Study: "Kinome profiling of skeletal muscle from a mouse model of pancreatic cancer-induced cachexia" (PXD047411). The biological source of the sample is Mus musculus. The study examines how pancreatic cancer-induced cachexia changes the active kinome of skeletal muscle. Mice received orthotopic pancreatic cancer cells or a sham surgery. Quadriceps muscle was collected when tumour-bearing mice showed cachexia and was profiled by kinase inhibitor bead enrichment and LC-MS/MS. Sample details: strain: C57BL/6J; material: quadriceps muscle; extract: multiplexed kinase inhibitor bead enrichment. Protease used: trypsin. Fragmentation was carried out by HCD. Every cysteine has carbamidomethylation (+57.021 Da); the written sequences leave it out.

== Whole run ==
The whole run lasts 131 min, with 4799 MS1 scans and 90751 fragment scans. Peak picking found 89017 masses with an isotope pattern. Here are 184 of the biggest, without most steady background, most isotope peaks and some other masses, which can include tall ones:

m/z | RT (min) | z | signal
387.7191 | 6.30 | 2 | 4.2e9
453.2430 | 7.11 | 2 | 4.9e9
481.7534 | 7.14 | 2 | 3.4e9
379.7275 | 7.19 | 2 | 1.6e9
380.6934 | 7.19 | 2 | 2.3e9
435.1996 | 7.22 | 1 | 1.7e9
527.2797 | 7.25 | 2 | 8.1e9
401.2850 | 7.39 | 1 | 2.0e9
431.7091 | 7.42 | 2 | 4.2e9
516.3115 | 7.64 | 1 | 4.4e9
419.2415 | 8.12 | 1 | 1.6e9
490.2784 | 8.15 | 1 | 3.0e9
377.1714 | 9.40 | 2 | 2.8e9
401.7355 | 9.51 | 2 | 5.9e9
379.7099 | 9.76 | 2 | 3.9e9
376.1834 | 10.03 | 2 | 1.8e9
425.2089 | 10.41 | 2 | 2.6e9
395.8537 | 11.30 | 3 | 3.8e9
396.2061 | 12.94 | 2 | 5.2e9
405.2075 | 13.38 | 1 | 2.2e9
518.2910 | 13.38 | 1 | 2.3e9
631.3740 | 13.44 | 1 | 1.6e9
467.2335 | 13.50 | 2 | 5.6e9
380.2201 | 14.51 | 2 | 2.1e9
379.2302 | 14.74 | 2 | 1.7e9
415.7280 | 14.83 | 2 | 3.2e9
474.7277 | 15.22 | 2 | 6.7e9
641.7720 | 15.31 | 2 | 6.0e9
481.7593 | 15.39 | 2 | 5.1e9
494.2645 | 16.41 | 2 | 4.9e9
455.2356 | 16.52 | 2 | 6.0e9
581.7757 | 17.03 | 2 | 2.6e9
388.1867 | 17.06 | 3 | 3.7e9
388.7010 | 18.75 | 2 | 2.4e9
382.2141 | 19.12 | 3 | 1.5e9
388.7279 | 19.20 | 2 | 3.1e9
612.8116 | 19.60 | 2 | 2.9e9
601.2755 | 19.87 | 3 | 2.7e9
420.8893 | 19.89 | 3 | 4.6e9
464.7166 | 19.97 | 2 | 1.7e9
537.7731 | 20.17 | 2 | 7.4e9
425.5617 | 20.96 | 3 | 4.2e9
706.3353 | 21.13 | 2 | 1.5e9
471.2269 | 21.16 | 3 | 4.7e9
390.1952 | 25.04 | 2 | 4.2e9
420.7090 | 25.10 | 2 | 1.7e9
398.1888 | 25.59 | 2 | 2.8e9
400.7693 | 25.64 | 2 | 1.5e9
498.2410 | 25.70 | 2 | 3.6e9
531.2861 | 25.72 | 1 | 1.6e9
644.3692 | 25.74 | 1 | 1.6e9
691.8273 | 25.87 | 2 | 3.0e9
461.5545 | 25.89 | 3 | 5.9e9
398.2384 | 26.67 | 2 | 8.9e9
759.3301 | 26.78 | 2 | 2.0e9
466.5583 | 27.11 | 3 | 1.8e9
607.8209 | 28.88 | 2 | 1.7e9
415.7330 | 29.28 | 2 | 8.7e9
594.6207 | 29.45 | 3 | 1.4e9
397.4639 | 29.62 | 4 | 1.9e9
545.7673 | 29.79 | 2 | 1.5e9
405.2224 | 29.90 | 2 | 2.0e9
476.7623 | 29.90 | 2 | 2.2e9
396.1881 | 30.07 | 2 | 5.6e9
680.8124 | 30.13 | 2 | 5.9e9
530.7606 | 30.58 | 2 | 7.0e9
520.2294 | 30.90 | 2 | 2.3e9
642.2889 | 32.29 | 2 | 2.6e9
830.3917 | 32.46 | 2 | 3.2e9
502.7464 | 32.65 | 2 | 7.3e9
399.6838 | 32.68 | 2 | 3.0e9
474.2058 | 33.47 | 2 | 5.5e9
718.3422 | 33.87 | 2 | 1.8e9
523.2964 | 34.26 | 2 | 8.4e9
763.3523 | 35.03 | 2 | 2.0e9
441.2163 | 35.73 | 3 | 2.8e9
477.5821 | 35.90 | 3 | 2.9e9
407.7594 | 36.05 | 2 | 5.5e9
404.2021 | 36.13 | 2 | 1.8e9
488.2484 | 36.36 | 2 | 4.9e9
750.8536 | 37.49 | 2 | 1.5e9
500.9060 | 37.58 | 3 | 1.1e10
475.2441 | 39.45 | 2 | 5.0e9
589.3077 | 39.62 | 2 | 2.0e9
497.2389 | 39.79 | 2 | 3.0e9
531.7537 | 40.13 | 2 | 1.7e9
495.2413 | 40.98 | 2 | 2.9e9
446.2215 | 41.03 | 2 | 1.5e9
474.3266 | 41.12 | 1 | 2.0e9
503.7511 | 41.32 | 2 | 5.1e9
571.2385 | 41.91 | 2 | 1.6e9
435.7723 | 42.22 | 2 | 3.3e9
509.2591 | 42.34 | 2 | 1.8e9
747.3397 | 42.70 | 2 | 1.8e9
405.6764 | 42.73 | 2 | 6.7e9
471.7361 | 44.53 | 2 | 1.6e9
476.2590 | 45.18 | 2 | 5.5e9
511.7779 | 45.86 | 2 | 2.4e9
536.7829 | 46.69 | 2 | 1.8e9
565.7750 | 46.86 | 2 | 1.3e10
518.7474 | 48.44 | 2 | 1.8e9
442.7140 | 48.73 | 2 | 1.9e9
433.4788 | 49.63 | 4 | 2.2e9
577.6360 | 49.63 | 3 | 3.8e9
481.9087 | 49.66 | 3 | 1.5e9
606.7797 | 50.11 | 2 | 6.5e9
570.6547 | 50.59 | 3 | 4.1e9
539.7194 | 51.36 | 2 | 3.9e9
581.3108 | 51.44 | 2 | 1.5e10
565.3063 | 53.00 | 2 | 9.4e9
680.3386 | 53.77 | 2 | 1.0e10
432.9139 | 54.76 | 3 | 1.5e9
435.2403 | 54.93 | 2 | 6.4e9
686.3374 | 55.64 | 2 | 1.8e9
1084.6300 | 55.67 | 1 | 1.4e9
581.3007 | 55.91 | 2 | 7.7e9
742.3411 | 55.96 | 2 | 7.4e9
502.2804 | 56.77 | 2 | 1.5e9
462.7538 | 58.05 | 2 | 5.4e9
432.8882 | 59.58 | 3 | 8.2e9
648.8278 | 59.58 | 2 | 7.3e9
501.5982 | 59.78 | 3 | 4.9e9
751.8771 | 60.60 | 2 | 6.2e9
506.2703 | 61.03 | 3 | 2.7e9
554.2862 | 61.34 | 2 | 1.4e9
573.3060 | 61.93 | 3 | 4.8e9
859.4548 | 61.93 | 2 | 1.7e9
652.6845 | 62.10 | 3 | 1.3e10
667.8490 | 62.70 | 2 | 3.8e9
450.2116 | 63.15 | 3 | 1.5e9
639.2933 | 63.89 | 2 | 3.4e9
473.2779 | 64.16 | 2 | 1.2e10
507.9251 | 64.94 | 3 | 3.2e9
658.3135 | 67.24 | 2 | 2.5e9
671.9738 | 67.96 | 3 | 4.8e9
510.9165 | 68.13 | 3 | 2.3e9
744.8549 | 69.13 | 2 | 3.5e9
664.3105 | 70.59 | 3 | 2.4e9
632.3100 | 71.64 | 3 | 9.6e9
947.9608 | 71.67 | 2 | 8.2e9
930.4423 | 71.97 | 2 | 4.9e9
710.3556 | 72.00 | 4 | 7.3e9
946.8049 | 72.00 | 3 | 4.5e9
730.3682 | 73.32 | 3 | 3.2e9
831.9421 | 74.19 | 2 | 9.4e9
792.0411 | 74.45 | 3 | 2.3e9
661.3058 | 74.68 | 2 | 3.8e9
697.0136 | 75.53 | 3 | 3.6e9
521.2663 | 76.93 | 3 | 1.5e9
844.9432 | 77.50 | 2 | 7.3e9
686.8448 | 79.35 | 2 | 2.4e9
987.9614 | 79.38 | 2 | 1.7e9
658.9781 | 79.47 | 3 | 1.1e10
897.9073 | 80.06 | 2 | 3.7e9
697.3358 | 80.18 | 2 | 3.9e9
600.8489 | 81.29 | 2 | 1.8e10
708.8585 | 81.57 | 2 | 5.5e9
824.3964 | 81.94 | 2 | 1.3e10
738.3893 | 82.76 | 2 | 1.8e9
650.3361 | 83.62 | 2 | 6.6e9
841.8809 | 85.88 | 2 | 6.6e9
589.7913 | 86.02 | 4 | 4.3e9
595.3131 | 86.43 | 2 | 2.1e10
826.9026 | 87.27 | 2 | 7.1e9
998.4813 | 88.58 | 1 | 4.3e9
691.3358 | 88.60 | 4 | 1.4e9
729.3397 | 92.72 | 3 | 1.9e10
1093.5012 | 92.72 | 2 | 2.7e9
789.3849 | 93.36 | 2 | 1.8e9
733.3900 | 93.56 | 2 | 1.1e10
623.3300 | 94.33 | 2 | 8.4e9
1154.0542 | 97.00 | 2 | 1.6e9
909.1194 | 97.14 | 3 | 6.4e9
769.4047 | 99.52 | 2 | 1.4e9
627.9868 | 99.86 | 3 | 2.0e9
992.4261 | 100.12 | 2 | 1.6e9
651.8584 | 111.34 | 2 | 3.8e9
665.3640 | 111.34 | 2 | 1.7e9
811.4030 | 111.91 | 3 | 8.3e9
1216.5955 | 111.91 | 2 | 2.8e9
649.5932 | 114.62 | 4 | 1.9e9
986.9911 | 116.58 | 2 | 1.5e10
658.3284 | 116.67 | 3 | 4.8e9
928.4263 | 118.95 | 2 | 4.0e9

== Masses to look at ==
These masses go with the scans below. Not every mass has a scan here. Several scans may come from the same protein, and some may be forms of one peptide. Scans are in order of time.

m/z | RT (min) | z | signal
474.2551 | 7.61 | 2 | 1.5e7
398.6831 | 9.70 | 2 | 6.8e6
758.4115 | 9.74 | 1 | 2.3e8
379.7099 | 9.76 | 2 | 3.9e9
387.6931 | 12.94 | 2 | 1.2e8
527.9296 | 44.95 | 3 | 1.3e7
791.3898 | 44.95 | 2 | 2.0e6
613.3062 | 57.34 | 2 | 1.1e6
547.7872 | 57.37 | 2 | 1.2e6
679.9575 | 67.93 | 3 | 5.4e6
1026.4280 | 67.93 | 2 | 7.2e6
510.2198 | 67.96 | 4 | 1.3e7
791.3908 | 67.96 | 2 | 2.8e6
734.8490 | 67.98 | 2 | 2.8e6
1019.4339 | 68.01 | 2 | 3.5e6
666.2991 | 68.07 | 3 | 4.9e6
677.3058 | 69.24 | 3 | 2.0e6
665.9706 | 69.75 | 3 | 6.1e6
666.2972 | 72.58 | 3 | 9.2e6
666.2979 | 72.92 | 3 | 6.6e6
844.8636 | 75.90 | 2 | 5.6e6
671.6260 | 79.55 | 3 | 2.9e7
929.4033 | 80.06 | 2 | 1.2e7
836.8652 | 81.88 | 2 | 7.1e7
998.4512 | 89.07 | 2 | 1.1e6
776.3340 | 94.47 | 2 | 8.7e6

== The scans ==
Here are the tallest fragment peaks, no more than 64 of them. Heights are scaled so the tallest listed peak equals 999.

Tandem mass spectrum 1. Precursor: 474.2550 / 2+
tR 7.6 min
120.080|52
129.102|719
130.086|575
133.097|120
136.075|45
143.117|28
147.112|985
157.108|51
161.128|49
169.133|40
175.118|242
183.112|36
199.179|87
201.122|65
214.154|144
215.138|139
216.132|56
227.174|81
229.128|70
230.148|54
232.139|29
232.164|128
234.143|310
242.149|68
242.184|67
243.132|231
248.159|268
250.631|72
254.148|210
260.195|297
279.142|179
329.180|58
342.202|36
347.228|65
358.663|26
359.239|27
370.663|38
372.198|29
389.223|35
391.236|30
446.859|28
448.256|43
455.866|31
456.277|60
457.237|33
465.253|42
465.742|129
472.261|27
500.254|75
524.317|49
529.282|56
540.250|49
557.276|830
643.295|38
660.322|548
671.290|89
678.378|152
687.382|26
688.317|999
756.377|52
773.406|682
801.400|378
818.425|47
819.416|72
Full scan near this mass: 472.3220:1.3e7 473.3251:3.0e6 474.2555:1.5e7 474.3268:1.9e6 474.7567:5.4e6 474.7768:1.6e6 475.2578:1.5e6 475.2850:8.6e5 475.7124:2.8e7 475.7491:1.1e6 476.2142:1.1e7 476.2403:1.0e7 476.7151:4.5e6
Potential peptides:
#1 RNTQGMLK - 98%
Explained peaks:
129.102  y1-H2O+
130.086  y1-NH3+
147.112  y1+
242.184  y2-H2O+
250.631  b4++
260.195  y2+
279.142  b5++
372.198  b3+
391.236  y3+
448.256  y4+
465.253  precursor-H2O++
465.742  precursor-NH3++
472.261  a4+
500.254  b4+
529.282  a5+
540.250  b5-NH3+
557.276  b5+
660.322  a6+
671.290  b6-NH3+
688.317  b6+
773.406  a7+
801.400  b7+

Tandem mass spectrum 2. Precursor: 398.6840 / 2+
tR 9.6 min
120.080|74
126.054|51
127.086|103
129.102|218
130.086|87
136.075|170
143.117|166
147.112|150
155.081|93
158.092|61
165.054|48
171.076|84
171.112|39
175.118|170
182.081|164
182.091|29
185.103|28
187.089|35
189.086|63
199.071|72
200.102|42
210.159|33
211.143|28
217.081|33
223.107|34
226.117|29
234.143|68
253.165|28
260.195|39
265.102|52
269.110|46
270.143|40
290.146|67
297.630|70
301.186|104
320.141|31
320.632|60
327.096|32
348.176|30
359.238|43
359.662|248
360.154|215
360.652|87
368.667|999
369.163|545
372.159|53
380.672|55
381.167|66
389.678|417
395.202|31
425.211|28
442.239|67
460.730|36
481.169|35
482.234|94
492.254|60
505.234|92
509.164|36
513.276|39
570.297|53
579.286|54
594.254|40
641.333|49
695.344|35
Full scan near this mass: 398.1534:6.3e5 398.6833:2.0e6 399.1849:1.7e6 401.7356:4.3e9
Potential peptides:
#1 QAAEAIR and a calcium ion in place of two protons (+37.947 Da), position not fixed by the fragments - 30%
Explained peaks:
158.092  y1-NH3+
175.118  y1+
182.091  b2-H2O+
200.102  b2+
359.238  y3+
389.678  precursor-H2O++
481.169  a5+
509.164  b5+

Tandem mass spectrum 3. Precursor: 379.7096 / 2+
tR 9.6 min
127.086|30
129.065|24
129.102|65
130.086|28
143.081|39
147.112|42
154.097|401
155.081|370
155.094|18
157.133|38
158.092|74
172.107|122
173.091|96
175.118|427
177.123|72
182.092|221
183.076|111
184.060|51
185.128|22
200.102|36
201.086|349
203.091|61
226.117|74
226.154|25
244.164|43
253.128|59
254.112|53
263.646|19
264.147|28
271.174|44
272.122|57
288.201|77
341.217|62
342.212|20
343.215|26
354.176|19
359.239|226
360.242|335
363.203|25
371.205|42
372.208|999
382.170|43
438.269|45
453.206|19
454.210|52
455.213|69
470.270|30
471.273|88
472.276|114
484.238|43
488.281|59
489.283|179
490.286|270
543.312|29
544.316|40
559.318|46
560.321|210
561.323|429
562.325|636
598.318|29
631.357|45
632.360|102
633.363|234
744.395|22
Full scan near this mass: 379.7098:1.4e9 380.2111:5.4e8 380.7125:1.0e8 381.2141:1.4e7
Potential peptides:
#1 QAAEAIR - 99%
Explained peaks:
158.092  y1-NH3+
172.107  a2+
175.118  y1+
182.092  b2-H2O+
183.076  b2-NH3+
200.102  b2+
253.128  b3-H2O+
254.112  b3-NH3+
271.174  y2-NH3+
272.122  internal-AAE
288.201  y2+
342.212  y3-NH3+
359.239  y3+
382.170  b4-H2O+
453.206  b5-H2O+
470.270  y4-H2O+
488.281  y4+
559.318  y5+

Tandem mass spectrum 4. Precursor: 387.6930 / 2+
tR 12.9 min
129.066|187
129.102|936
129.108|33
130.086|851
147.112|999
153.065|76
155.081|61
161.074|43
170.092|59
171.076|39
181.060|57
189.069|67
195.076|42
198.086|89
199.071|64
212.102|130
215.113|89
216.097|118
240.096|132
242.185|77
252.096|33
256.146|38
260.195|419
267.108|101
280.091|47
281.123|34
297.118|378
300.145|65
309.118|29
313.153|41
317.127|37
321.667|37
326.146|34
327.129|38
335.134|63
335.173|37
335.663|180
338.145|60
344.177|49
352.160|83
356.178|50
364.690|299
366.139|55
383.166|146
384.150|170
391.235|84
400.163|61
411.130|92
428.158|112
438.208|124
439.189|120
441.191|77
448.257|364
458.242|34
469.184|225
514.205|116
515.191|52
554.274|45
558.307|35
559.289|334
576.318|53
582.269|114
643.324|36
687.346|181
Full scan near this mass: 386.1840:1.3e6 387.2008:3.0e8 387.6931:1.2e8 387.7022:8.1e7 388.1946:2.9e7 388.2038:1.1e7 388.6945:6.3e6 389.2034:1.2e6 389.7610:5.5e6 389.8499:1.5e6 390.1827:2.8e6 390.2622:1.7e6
Compared with scan 1, this peptide measures about 173.12 Da lighter. The peaks in common include that scan's y1+, y2+, y3+ and y4+. Moved by the same mass: scan 1's b3+ to 199.071 (b2+ here), b4+ to 327.129 (b3+ here), b5+ to 384.150 (b4+ here), b6+ to 515.191 (b5+ here).
Potential peptides:
#1 N(-nh3)TQGMLK - 75%
Explained peaks:
129.102  y1-H2O+
130.086  y1-NH3+
147.112  y1+
161.074  internal-GM-CO
171.076  a2+
181.060  b2-H2O+
189.069  internal-GM
199.071  b2+
242.185  y2-H2O+
260.195  y2+
309.118  b3-H2O+
317.127  internal-QGM
327.129  b3+
366.139  b4-H2O+
384.150  b4+
391.235  y3+
448.257  y4+
515.191  b5+
559.289  y5-NH3+
576.318  y5+

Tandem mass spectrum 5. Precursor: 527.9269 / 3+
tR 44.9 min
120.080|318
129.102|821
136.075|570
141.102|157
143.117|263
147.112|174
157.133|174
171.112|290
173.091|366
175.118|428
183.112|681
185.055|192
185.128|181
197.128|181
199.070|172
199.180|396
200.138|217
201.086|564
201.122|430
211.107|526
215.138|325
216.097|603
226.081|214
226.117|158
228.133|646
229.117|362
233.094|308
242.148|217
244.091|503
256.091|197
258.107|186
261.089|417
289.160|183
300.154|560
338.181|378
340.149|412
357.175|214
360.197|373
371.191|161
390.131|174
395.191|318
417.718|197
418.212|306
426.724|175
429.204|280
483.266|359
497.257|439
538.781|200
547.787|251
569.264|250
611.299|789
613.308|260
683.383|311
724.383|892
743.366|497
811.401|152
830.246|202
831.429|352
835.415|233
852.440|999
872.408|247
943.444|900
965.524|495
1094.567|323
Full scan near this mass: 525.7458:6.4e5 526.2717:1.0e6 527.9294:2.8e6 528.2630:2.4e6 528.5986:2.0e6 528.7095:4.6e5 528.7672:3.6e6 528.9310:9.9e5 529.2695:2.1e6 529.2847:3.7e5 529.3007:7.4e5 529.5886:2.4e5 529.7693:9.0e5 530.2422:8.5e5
Potential peptides:
#1 LNEMEIQLNHANR - 99%
Explained peaks:
175.118  y1+
200.138  a2+
211.107  b2-NH3+
228.133  b2+
289.160  y2+
340.149  b3-NH3+
357.175  b3+
360.197  y3+
371.191  internal-EIQ
390.131  internal-EME
418.212  y7-NH3++
426.724  y7++
483.266  y8++
497.257  y4+
538.781  y9-H2O++
547.787  y9++
611.299  y5+
613.308  y10++
724.383  y6+
835.415  y7-NH3+
852.440  y7+
965.524  y8+
1094.567  y9+

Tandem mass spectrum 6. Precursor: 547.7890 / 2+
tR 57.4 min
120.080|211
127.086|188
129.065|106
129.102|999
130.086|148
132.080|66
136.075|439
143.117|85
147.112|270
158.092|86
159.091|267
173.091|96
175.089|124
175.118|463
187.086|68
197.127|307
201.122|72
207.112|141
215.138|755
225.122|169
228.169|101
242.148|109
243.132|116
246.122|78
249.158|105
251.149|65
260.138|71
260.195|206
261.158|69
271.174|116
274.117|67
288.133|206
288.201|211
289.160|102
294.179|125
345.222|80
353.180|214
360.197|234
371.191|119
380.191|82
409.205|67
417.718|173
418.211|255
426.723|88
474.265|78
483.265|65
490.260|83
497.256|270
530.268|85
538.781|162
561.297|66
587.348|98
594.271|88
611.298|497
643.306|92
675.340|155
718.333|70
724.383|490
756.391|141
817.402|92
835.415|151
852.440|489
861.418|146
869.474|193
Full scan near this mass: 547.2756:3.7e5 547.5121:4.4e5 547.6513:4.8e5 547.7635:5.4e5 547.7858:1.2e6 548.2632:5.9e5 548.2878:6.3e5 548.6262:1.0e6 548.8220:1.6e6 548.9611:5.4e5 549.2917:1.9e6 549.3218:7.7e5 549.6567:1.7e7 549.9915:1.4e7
Relative to scan 5, the neutral mass is about 487.20 Da lighter. The peaks in common include scan 5's y2+, y3+, y4+, y5+, y6+, y7+, y7++ and y8++.
Potential peptides:
#1 EIQLNHANR - 99%
Explained peaks:
158.092  y1-NH3+
175.118  y1+
215.138  a2+
225.122  b2-H2O+
242.148  internal-IQ
243.132  b2+
289.160  y2+
353.180  b3-H2O+
360.197  y3+
371.191  b3+
418.211  y7-NH3++
426.723  y7++
483.265  y8++
497.256  y4+
538.781  precursor-H2O++
594.271  y5-NH3+
611.298  y5+
724.383  y6+
835.415  y7-NH3+
852.440  y7+

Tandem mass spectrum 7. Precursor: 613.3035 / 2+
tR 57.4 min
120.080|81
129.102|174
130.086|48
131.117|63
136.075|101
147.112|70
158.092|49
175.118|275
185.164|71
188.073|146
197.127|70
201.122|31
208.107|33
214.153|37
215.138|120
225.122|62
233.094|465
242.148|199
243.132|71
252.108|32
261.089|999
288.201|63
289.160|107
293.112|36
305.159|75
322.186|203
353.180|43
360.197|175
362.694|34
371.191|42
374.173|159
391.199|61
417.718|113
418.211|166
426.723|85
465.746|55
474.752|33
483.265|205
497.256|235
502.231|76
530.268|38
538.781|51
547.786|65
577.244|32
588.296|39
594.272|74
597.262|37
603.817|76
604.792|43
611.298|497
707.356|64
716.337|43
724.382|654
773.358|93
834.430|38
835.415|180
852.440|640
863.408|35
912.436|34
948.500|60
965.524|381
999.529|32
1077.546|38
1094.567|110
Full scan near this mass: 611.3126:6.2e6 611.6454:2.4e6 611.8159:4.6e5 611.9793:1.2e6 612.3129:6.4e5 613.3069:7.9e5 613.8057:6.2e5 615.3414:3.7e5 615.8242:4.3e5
Compared with scan 6, the neutral mass is about 131.03 Da heavier. The two peak together, so the shorter may have broken off the longer in the ion source. The peaks in common include that scan's y2+, y3+, y4+, y5+, y6+, y7+, y7++ and y8++. Moved by the same mass: scan 6's b3+ to 502.231 (b4+ here).
Potential peptides:
#1 MEIQLNHANR - 99%
Explained peaks:
158.092  y1-NH3+
175.118  y1+
214.153  internal-IQ-CO
215.138  internal-EI-CO
225.122  internal-EI-H2O
233.094  a2+
242.148  internal-IQ
243.132  internal-EI
252.108  internal-NH
261.089  b2+
289.160  y2+
353.180  internal-EIQ-H2O
360.197  y3+
362.694  y6++
371.191  internal-EIQ
374.173  b3+
418.211  y7-NH3++
426.723  y7++
474.752  y8-NH3++
483.265  y8++
497.256  y4+
502.231  b4+
538.781  y9-H2O++
547.786  y9++
594.272  y5-NH3+
604.792  precursor-NH3++
611.298  y5+
707.356  y6-NH3+
724.382  y6+
835.415  y7-NH3+
852.440  y7+
948.500  y8-NH3+
965.524  y8+
1077.546  y9-NH3+
1094.567  y9+

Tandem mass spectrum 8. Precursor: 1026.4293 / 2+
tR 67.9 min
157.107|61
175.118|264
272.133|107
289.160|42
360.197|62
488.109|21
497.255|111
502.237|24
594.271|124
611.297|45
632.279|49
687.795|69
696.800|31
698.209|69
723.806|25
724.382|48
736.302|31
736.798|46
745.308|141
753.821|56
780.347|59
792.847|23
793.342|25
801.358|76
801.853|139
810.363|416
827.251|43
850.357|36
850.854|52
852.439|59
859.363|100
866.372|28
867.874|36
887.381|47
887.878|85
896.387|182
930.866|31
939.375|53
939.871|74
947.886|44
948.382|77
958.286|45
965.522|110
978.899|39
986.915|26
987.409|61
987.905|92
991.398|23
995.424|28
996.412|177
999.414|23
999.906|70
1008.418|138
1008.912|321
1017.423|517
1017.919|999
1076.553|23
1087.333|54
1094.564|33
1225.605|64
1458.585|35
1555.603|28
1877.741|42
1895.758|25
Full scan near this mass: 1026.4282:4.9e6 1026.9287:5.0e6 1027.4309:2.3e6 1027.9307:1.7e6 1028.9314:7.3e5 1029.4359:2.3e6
Potential peptides: no reliable match

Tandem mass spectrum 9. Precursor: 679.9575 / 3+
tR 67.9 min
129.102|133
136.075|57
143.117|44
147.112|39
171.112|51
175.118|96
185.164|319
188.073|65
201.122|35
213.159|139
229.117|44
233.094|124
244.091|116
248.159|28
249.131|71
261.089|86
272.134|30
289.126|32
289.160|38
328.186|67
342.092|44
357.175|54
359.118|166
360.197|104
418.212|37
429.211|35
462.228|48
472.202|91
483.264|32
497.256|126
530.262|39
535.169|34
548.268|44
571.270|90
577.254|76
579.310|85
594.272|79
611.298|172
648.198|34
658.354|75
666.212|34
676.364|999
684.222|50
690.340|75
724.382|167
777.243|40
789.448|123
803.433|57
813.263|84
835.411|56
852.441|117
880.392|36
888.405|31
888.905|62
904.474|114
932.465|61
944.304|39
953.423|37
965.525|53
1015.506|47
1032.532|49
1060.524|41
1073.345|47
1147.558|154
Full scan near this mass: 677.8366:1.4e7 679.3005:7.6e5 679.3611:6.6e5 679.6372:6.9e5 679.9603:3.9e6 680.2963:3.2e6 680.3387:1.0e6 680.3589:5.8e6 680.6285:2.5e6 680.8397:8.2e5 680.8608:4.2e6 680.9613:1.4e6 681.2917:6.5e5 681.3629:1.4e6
Relative to scan 5, the neutral mass is about 456.09 Da heavier. Shared peaks include that scan's y2+, y3+, y4+, y5+, y6+, y7+, y8+ and y8++. Moved by the same mass: scan 5's b3+ to 813.263 (b7+ here).
Potential peptides:
#1 MEGDLNEMEIQLNHANR, carrying an aluminium ion in place of three protons (+23.958 Da) at an undetermined site - 90%
Explained peaks:
175.118  y1+
233.094  a2+
249.131  y4++
261.089  b2+
272.134  y2-NH3+
289.160  y2+
360.197  y3+
418.212  y7-NH3++
483.264  y8++
497.256  y4+
594.272  y5-NH3+
611.298  y5+
724.382  y6+
813.263  b7+
835.411  y7-NH3+
852.441  y7+
880.392  y15-H2O++
944.304  b8+
965.525  y8+
1073.345  b9+

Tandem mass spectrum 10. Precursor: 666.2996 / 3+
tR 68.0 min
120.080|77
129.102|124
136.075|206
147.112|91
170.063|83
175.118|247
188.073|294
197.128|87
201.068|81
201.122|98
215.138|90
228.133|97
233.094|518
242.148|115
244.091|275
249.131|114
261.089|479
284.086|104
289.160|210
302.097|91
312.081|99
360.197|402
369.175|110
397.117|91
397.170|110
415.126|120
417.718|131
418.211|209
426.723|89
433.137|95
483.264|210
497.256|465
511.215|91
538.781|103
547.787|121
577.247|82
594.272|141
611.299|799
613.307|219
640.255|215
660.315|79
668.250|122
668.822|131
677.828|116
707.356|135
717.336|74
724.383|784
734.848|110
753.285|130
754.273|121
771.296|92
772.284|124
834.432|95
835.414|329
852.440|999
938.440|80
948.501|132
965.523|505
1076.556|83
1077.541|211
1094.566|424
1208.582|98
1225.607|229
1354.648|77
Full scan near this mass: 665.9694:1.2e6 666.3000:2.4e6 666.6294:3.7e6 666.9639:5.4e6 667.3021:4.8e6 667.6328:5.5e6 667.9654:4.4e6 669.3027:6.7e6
Compared with scan 9, this peptide measures about 40.97 Da lighter. Shared peaks include scan 9's y3+, y4+, y4++, y5+, y6+, y7+, y8+ and y8++. Shifted by that mass: scan 9's b7+ to 772.284.
Potential peptides:
#1 MEGDLN(-nh3)EMEIQLNHANR - 55%
Explained peaks:
175.118  y1+
228.133  internal-LN
233.094  a2+
242.148  internal-IQ
249.131  y4++
261.089  b2+
284.086  internal-EGD-H2O
289.160  y2+
302.097  internal-EGD
360.197  y3+
415.126  b4-H2O+
418.211  y7-NH3++
426.723  y7++
433.137  b4+
483.264  y8++
497.256  y4+
538.781  y9-H2O++
547.787  y9++
594.272  y5-NH3+
611.299  y5+
613.307  y10++
668.822  y11-H2O++
677.828  y11++
707.356  y6-NH3+
717.336  y12-H2O++
724.383  y6+
754.273  b7-H2O+
772.284  b7+
835.414  y7-NH3+
852.440  y7+
948.501  y8-NH3+
965.523  y8+
1076.556  y9-H2O+
1077.541  y9-NH3+
1094.566  y9+
1208.582  y10-NH3+
1225.607  y10+
1354.648  y11+

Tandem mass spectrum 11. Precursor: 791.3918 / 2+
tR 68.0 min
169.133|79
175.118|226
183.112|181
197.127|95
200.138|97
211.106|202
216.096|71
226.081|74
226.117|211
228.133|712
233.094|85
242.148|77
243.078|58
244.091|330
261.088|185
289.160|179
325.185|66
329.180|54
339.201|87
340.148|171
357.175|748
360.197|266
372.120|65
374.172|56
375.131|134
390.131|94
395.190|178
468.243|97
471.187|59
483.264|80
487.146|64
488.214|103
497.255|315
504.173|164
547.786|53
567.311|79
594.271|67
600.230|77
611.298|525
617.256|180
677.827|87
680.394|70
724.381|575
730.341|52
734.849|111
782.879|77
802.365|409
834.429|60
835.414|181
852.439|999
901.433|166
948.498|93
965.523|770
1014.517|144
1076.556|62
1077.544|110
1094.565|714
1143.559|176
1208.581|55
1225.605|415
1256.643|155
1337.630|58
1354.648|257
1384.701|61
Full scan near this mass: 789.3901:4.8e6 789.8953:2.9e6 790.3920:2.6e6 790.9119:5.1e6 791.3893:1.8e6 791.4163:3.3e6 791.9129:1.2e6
The same neutral mass as scan 5, in a different charge state, but 23 min later. The peaks in common include scan 5's y4+, y5+, y6+, y7+, y8+, y8++, y9+ and y9++.
Potential peptides:
#1 LNEMEIQLNHANR - 99%
Explained peaks:
175.118  y1+
200.138  a2+
211.106  b2-NH3+
216.096  internal-NE-CO
226.081  internal-NE-H2O
228.133  b2+
233.094  internal-EM-CO
242.148  internal-IQ
243.078  internal-EM-H2O
244.091  internal-NE
261.088  internal-EM
289.160  y2+
329.180  a3+
340.148  b3-NH3+
357.175  b3+
360.197  y3+
372.120  internal-EME-H2O
374.172  internal-MEI
375.131  internal-NEM
390.131  internal-EME
471.187  b4-NH3+
483.264  y8++
488.214  b4+
497.255  y4+
504.173  internal-NEME
547.786  y9++
594.271  y5-NH3+
600.230  b5-NH3+
611.298  y5+
617.256  b5+
677.827  y11++
724.381  y6+
730.341  b6+
734.849  y12++
782.879  precursor-NH3++
835.414  y7-NH3+
852.439  y7+
948.498  y8-NH3+
965.523  y8+
1076.556  y9-H2O+
1077.544  y9-NH3+
1094.565  y9+
1208.581  y10-NH3+
1225.605  y10+
1337.630  y11-NH3+
1354.648  y11+

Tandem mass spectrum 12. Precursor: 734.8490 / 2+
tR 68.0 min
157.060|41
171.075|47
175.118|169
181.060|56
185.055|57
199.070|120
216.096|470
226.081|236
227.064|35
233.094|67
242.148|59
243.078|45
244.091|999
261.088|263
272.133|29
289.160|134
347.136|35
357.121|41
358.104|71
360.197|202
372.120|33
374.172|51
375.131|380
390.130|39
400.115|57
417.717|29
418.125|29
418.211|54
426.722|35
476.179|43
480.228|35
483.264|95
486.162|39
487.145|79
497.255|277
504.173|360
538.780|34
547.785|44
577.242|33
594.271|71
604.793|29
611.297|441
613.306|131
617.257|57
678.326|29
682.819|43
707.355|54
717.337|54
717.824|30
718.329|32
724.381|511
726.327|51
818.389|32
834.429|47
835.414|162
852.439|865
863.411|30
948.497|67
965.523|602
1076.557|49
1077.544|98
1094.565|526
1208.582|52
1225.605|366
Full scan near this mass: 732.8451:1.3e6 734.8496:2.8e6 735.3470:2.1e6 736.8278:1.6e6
Relative to scan 5, the neutral mass is about 113.08 Da lighter. Shared peaks include scan 5's y6+, y7+, y7++, y8+, y8++, y9+, y9++ and y10++.
Potential peptides:
#1 NEMEIQLNHANR - 99%
Explained peaks:
175.118  y1+
216.096  a2+
226.081  b2-H2O+
227.064  b2-NH3+
233.094  internal-EM-CO
242.148  internal-IQ
243.078  internal-EM-H2O
244.091  b2+
261.088  internal-EM
272.133  y2-NH3+
289.160  y2+
347.136  a3+
357.121  b3-H2O+
358.104  b3-NH3+
360.197  y3+
372.120  internal-EME-H2O
374.172  internal-MEI
375.131  b3+
390.130  internal-EME
418.211  y7-NH3++
426.722  y7++
476.179  a4+
480.228  y4-NH3+
483.264  y8++
486.162  b4-H2O+
487.145  b4-NH3+
497.255  y4+
504.173  b4+
538.780  y9-H2O++
547.785  y9++
594.271  y5-NH3+
604.793  y10-NH3++
611.297  y5+
613.306  y10++
617.257  b5+
707.355  y6-NH3+
724.381  y6+
726.327  precursor-NH3++
835.414  y7-NH3+
852.439  y7+
948.497  y8-NH3+
965.523  y8+
1076.557  y9-H2O+
1077.544  y9-NH3+
1094.565  y9+
1208.582  y10-NH3+
1225.605  y10+

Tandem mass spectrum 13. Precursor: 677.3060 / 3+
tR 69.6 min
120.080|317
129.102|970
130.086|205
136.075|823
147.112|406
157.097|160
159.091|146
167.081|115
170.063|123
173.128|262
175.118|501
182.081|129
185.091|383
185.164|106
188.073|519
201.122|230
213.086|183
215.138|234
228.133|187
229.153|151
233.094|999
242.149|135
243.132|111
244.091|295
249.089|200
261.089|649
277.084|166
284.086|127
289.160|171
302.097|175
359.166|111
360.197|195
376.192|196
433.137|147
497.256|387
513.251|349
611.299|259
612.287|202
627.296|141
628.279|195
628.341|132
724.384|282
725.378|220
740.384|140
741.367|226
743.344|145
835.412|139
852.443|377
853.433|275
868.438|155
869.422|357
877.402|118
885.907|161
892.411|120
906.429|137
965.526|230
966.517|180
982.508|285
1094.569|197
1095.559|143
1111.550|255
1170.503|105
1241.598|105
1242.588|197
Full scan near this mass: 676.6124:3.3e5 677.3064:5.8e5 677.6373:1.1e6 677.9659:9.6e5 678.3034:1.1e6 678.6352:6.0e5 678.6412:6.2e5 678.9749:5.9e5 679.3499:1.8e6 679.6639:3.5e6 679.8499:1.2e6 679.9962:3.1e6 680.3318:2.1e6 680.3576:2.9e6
Potential peptides: unassigned

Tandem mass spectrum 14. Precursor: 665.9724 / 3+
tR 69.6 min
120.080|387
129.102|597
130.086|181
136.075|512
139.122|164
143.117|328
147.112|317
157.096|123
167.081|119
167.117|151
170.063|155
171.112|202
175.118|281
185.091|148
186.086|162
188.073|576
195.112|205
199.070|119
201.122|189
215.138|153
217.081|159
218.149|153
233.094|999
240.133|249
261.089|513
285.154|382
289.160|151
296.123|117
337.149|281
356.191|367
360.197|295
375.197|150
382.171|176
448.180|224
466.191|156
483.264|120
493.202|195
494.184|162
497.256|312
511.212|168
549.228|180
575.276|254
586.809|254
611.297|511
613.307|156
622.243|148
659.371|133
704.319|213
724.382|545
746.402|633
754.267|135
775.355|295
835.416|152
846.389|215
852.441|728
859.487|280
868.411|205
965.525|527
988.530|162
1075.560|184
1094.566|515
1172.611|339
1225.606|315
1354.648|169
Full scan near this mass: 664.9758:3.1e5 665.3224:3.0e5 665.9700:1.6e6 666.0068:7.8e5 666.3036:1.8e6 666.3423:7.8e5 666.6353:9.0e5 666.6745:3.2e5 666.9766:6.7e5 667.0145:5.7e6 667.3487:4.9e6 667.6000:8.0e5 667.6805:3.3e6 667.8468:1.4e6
Relative to scan 9, this peptide measures about 41.96 Da lighter. The peaks in common include that scan's y2+, y3+, y4+, y5+, y6+, y7+, y8+ and y8++.
Potential peptides:
#1 MEGD(-h2o)LNEMEIQLNHANR - 80%
Explained peaks:
175.118  y1+
233.094  a2+
261.089  b2+
289.160  y2+
356.191  internal-QLN
360.197  y3+
382.171  internal-GD(-h2o)LN
483.264  y8++
497.256  y4+
611.297  y5+
613.307  y10++
724.382  y6+
754.267  b7-NH3+
835.416  y7-NH3+
852.441  y7+
868.411  y15++
965.525  y8+
1094.566  y9+
1225.606  y10+
1354.648  y11+

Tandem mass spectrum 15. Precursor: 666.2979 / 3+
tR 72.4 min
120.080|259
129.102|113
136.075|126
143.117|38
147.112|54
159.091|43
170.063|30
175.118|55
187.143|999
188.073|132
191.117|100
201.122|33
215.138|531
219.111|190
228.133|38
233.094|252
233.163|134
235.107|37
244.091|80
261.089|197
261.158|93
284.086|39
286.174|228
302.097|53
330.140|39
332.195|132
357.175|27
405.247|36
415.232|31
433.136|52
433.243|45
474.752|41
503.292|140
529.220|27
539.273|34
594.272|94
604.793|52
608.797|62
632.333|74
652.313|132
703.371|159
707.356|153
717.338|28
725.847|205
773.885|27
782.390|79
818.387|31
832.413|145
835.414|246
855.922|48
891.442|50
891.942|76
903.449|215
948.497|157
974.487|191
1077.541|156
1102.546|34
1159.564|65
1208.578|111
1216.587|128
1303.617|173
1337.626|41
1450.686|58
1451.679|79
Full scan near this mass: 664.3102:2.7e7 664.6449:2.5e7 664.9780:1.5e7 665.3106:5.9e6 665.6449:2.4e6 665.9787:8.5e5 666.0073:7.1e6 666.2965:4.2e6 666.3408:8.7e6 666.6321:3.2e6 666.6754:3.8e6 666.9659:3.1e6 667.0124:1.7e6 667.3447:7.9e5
Potential peptides:
#1 MEGDLNEMEIQLNHAN(-nh3)R - 35%
#2 MEGDLNEMEIQLN(-nh3)HANR - 35%
Explained peaks (top candidate):
175.118  y1+
233.094  a2+
261.089  b2+
284.086  internal-EGD-H2O
302.097  internal-EGD
357.175  internal-LNE
433.136  b4+
474.752  y8++
539.273  y9++
594.272  y5+
604.793  y10++
707.356  y6+
818.387  y7-NH3+
835.414  y7+
948.497  y8+
1077.541  y9+
1208.578  y10+
1337.626  y11+

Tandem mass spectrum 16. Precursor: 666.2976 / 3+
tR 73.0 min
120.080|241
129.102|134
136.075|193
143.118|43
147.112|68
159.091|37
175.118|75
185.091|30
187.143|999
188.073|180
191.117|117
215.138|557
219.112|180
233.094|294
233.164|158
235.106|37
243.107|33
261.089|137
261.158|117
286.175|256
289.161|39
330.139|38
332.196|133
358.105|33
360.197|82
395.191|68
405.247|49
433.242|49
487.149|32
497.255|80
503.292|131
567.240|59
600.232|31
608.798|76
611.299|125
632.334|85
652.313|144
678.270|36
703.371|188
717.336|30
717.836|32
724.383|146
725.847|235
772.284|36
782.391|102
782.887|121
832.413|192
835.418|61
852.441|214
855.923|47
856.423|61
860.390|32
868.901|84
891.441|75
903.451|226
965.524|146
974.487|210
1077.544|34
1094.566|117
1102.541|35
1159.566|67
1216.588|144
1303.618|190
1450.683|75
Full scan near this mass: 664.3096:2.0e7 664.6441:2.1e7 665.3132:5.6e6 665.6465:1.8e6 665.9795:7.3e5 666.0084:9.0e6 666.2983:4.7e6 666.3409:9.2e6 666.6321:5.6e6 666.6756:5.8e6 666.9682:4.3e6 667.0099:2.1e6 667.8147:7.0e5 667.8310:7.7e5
Compared with scan 9, this peptide measures about 40.98 Da lighter. The peaks in common include that scan's y1+, y2+, y3+, y4+, y5+, y6+, y7+ and y8+. Moved by the same mass: that scan's b7+ to 772.284.
Potential peptides:
#1 MEGDLN(-nh3)EMEIQLNHANR - 70%
Explained peaks:
175.118  y1+
233.094  a2+
261.089  b2+
289.161  y2+
358.105  internal-N(-nh3)EM
360.197  y3+
487.149  internal-N(-nh3)EME
497.255  y4+
611.299  y5+
717.336  y12-H2O++
717.836  y12-H2O++ M+1
724.383  y6+
772.284  b7+
835.418  y7-NH3+
852.441  y7+
860.390  y15-NH3++
868.901  y15++
965.524  y8+
1077.544  y9-NH3+
1094.566  y9+

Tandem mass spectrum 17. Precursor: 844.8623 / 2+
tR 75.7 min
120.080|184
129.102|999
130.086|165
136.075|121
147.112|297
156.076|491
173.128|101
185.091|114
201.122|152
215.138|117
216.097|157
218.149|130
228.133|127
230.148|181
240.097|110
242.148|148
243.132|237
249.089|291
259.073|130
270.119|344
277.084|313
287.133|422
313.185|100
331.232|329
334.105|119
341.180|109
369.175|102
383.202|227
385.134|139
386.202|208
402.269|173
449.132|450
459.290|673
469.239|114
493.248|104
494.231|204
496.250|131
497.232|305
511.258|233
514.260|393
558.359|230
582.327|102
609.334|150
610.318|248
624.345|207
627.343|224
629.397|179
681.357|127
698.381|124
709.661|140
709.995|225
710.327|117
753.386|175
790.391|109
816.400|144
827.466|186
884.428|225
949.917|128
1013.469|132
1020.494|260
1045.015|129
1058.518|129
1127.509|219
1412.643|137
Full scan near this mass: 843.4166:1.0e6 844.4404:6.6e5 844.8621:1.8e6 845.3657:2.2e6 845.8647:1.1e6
Potential peptides:
#1 M(ox)EGDLNEMEIQLNH - 99%
Explained peaks:
156.076  y1+
249.089  a2+
259.073  b2-H2O+
270.119  y2+
277.084  b2+
334.105  b3+
383.202  y3+
385.134  b4-CH4SO+
449.132  b4+
493.248  y4-H2O+
494.231  y4-NH3+
511.258  y4+
624.345  y5+
753.386  y6+
884.428  y7+
1013.469  y8+
1127.509  y9+
1412.643  y12+

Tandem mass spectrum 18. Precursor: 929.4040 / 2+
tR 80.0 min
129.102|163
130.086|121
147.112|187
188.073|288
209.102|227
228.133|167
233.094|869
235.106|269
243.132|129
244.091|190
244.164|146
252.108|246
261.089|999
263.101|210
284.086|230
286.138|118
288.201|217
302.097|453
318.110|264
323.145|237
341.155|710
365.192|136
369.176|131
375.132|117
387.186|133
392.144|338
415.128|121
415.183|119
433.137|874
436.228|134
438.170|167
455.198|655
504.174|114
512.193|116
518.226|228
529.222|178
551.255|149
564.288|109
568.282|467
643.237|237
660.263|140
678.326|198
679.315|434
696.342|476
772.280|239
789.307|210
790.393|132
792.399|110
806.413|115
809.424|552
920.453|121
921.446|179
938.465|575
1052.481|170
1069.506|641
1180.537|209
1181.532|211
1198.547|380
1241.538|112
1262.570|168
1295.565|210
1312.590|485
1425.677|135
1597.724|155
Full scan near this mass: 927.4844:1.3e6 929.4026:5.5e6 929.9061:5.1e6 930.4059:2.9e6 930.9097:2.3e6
Potential peptides:
#1 MEGDLNEMEIQLNHAN - 99%
Explained peaks:
209.102  internal-HA
228.133  internal-LN
233.094  a2+
243.132  internal-EI
244.091  internal-NE
252.108  internal-NH
261.089  b2+
284.086  internal-EGD-H2O
286.138  internal-GDL
302.097  internal-EGD
318.110  b3+
323.145  y3-H2O+
341.155  y3+
365.192  internal-LNH
375.132  internal-NEM
415.128  b4-H2O+
415.183  internal-EGDL
433.137  b4+
436.228  internal-LNHA
438.170  y4-NH3+
455.198  y4+
504.174  internal-NEME
551.255  y5-NH3+
568.282  y5+
643.237  b6-NH3+
660.263  b6+
679.315  y6-NH3+
696.342  y6+
772.280  b7-NH3+
789.307  b7+
792.399  y7-NH3+
809.424  y7+
920.453  y8-H2O+
921.446  y8-NH3+
938.465  y8+
1052.481  y9-NH3+
1069.506  y9+
1180.537  y10-H2O+
1181.532  y10-NH3+
1198.547  y10+
1295.565  y11-NH3+
1312.590  y11+
1425.677  y12+
1597.724  y14+

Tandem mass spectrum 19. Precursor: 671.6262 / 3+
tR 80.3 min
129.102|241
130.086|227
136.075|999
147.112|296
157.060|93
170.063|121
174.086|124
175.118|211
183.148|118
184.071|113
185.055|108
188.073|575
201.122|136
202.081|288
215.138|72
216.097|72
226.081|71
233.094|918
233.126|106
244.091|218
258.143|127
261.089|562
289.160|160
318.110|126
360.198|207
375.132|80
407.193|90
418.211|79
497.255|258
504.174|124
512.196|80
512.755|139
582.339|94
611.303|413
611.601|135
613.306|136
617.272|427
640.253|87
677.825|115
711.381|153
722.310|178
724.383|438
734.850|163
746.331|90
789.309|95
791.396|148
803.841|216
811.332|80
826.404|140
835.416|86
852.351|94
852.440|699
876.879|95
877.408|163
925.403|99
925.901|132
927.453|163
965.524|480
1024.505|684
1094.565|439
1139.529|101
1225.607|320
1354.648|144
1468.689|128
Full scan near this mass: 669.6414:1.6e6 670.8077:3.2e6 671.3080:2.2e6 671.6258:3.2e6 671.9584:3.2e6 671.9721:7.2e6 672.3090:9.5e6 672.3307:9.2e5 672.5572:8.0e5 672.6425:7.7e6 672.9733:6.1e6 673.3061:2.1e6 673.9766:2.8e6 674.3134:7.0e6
Potential peptides: none found

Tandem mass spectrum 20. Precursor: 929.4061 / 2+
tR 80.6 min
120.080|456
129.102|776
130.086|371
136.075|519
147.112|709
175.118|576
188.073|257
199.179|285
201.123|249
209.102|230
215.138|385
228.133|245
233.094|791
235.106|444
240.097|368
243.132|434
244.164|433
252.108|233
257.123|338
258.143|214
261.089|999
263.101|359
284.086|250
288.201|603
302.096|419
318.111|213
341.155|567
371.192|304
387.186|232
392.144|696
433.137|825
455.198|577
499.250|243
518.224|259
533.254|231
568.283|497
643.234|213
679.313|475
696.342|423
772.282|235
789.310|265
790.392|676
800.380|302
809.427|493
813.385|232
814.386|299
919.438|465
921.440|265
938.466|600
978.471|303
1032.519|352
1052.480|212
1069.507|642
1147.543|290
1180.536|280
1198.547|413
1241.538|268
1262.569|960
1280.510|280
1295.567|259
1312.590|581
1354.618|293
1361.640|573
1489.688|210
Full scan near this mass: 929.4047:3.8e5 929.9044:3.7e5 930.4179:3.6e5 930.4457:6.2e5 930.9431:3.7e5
Same precursor as scan 18. The peaks in common include that scan's y4+, y5+, y6+, y7+, y8+, y9+, y10+ and y11+.
Potential peptides:
#1 MEGDLNEMEIQLNHAN - 99%
Explained peaks:
233.094  a2+
261.089  b2+
284.086  internal-EGD-H2O
302.096  internal-EGD
318.111  b3+
341.155  y3+
371.192  internal-EIQ
433.137  b4+
455.198  y4+
568.283  y5+
643.234  b6-NH3+
679.313  y6-NH3+
696.342  y6+
772.282  b7-NH3+
789.310  b7+
809.427  y7+
921.440  y8-NH3+
938.466  y8+
1052.480  y9-NH3+
1069.507  y9+
1180.536  y10-H2O+
1198.547  y10+
1295.567  y11-NH3+
1312.590  y11+

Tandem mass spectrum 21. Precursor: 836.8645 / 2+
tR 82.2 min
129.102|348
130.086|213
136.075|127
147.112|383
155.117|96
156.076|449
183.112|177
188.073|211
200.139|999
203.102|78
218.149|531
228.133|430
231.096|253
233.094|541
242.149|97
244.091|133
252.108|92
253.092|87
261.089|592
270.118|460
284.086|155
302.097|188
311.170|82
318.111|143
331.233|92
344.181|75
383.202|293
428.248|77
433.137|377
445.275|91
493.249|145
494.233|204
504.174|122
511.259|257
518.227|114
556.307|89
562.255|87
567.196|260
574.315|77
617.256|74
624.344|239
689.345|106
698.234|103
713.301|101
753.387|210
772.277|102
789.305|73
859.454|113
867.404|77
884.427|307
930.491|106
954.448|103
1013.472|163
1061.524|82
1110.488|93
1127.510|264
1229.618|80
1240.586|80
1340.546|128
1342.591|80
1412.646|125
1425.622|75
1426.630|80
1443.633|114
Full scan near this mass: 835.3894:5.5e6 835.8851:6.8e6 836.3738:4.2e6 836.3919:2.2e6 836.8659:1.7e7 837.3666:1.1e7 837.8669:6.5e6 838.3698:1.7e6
Against scan 17, the neutral mass is about 16.00 Da lighter. The peaks in common include scan 17's y3+, y4+, y5+, y6+, y7+, y8+, y9+ and y12+. Moved by the same mass: scan 17's b2+ to 261.089, b3+ to 318.111, b4+ to 433.137.
Potential peptides:
#1 MEGDLNEMEIQLNH - 99%
Explained peaks:
156.076  y1+
200.139  internal-LN-CO
228.133  internal-LN
233.094  a2+
242.149  internal-IQ
244.091  internal-NE
252.108  y2-H2O+
253.092  y2-NH3+
261.089  b2+
270.118  y2+
284.086  internal-EGD-H2O
302.097  internal-EGD
318.111  b3+
383.202  y3+
433.137  b4+
493.249  y4-H2O+
494.233  y4-NH3+
504.174  internal-NEME
511.259  y4+
624.344  y5+
753.387  y6+
772.277  b7-NH3+
789.305  b7+
867.404  y7-NH3+
884.427  y7+
1013.472  y8+
1110.488  y9-NH3+
1127.510  y9+
1240.586  y10+
1412.646  y12+

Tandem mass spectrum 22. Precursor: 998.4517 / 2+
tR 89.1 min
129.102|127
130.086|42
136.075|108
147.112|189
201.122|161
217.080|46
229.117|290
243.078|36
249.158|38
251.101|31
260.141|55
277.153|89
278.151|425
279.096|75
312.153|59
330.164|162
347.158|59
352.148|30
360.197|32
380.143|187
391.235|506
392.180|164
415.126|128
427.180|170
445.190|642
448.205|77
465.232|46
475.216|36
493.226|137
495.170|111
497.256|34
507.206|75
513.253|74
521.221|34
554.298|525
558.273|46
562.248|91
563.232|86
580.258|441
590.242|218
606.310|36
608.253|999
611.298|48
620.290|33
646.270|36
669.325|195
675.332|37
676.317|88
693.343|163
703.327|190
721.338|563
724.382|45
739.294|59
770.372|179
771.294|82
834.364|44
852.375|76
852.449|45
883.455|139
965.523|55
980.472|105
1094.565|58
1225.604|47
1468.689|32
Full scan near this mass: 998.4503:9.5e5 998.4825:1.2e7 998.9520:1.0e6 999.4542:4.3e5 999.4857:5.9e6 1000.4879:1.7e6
Potential peptides:
#1 ME(-h2o)GDLNEMEIQLNHANR - 25%
#2 MEGD(-h2o)LNEMEIQLNHANR - 15%
Explained peaks (top candidate):
243.078  b2+
360.197  y3+
415.126  b4+
497.256  y4+
611.298  y5+
724.382  y6+
771.294  b7+
965.523  y8+
1094.565  y9+
1225.604  y10+
1468.689  y12+

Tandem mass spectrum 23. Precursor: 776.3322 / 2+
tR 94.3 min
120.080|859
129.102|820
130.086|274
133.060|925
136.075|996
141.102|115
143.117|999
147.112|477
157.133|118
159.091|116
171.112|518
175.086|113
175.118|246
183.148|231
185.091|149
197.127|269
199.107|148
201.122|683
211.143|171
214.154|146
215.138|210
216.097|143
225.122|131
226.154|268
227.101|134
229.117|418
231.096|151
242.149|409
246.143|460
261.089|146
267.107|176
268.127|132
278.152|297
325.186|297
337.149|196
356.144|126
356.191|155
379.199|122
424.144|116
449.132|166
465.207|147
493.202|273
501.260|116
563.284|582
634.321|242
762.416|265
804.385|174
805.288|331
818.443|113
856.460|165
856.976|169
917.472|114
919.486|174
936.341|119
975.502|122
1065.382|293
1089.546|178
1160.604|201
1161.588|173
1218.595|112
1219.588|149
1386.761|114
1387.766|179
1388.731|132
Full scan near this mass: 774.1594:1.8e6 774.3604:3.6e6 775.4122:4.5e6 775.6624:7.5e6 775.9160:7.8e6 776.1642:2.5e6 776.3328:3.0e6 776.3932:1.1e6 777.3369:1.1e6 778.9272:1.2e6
Against scan 17, the neutral mass is about 137.06 Da lighter. The peaks in common include scan 17's b4+. Shifted by that mass: scan 17's y2+ to 133.060 (y1+ here), y3+ to 246.143 (y2+ here).
Potential peptides:
#1 M(ox)EGDLNEMEIQLN - 75%
#2 MEGDLNEM(ox)EIQLN - 25%
Explained peaks (top candidate):
133.060  y1+
229.117  y2-NH3+
246.143  y2+
356.191  y3-H2O+
449.132  b4+
936.341  b8+
1065.382  b9+

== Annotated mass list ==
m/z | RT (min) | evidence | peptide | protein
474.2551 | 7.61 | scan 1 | RNTQGMLK | Myh4
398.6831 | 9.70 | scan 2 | QAAEAIR and a calcium ion in place of two protons (+37.947 Da), position not fixed by the fragments (only a guess) | Myh4, if the peptide is right
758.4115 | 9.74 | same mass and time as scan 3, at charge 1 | QAAEAIR | Myh4
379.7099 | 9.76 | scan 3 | QAAEAIR | Myh4
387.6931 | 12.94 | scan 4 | N(-nh3)TQGMLK (uncertain) | Myh4, if the peptide is right
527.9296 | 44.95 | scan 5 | LNEMEIQLNHANR | Myh4 (or a close relative)
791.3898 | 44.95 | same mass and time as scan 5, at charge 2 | LNEMEIQLNHANR | Myh4 (or a close relative)
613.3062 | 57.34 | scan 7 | MEIQLNHANR | Myh4 (or a close relative)
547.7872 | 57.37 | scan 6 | EIQLNHANR | Myh4 (or a close relative)
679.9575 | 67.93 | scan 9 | MEGDLNEMEIQLNHANR and an aluminium ion in place of three protons (+23.958 Da), position not fixed by the fragments | Myh4 (or a close relative)
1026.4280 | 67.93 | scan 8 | not assigned | -
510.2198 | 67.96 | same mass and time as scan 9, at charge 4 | MEGDLNEMEIQLNHANR, carrying an aluminium ion in place of three protons (+23.958 Da) at an undetermined site | Myh4 (or a close relative)
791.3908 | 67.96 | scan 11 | LNEMEIQLNHANR | Myh4 (or a close relative)
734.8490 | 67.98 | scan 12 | NEMEIQLNHANR | Myh4 (or a close relative)
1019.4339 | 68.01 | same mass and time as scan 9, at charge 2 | MEGDLNEMEIQLNHANR + an aluminium ion in place of three protons (+23.958 Da) (site open) | Myh4 (or a close relative)
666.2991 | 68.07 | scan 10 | MEGDLN(-nh3)EMEIQLNHANR (uncertain) | Myh4 (or a close relative), if the peptide is right
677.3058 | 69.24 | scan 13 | not assigned | -
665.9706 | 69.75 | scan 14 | MEGD(-h2o)LNEMEIQLNHANR (uncertain) | Myh4 (or a close relative), if the peptide is right
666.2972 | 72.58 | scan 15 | MEGDLNEMEIQLNHAN(-nh3)R (only a guess) | Myh4 (or a close relative), if the peptide is right
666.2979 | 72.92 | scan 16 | MEGDLN(-nh3)EMEIQLNHANR (uncertain) | Myh4 (or a close relative), if the peptide is right
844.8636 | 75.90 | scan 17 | M(ox)EGDLNEMEIQLNH | Myh4 (or a close relative)
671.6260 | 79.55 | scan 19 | not assigned | -
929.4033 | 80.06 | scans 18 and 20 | MEGDLNEMEIQLNHAN | Myh4 (or a close relative)
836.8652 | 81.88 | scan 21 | MEGDLNEMEIQLNH | Myh4 (or a close relative)
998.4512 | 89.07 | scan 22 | ME(-h2o)GDLNEMEIQLNHANR (only a guess) | Myh4 (or a close relative), if the peptide is right
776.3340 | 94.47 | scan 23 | M(ox)EGDLNEMEIQLN (site uncertain) | Myh4 (or a close relative)

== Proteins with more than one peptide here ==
- Scans 1, 3, 5, 6, 7, 9, 11, 12, 17, 18, 20, 21 and 23: 10 peptides of Myosin-4 (Myh4, Q5SX39). These scans cover residues 1622-1645 and 1648-1655 of its 1939 residues. 8 of the peptides could also come from a close relative. Scans 2, 4, 10, 14, 15, 16 and 22 may belong here too.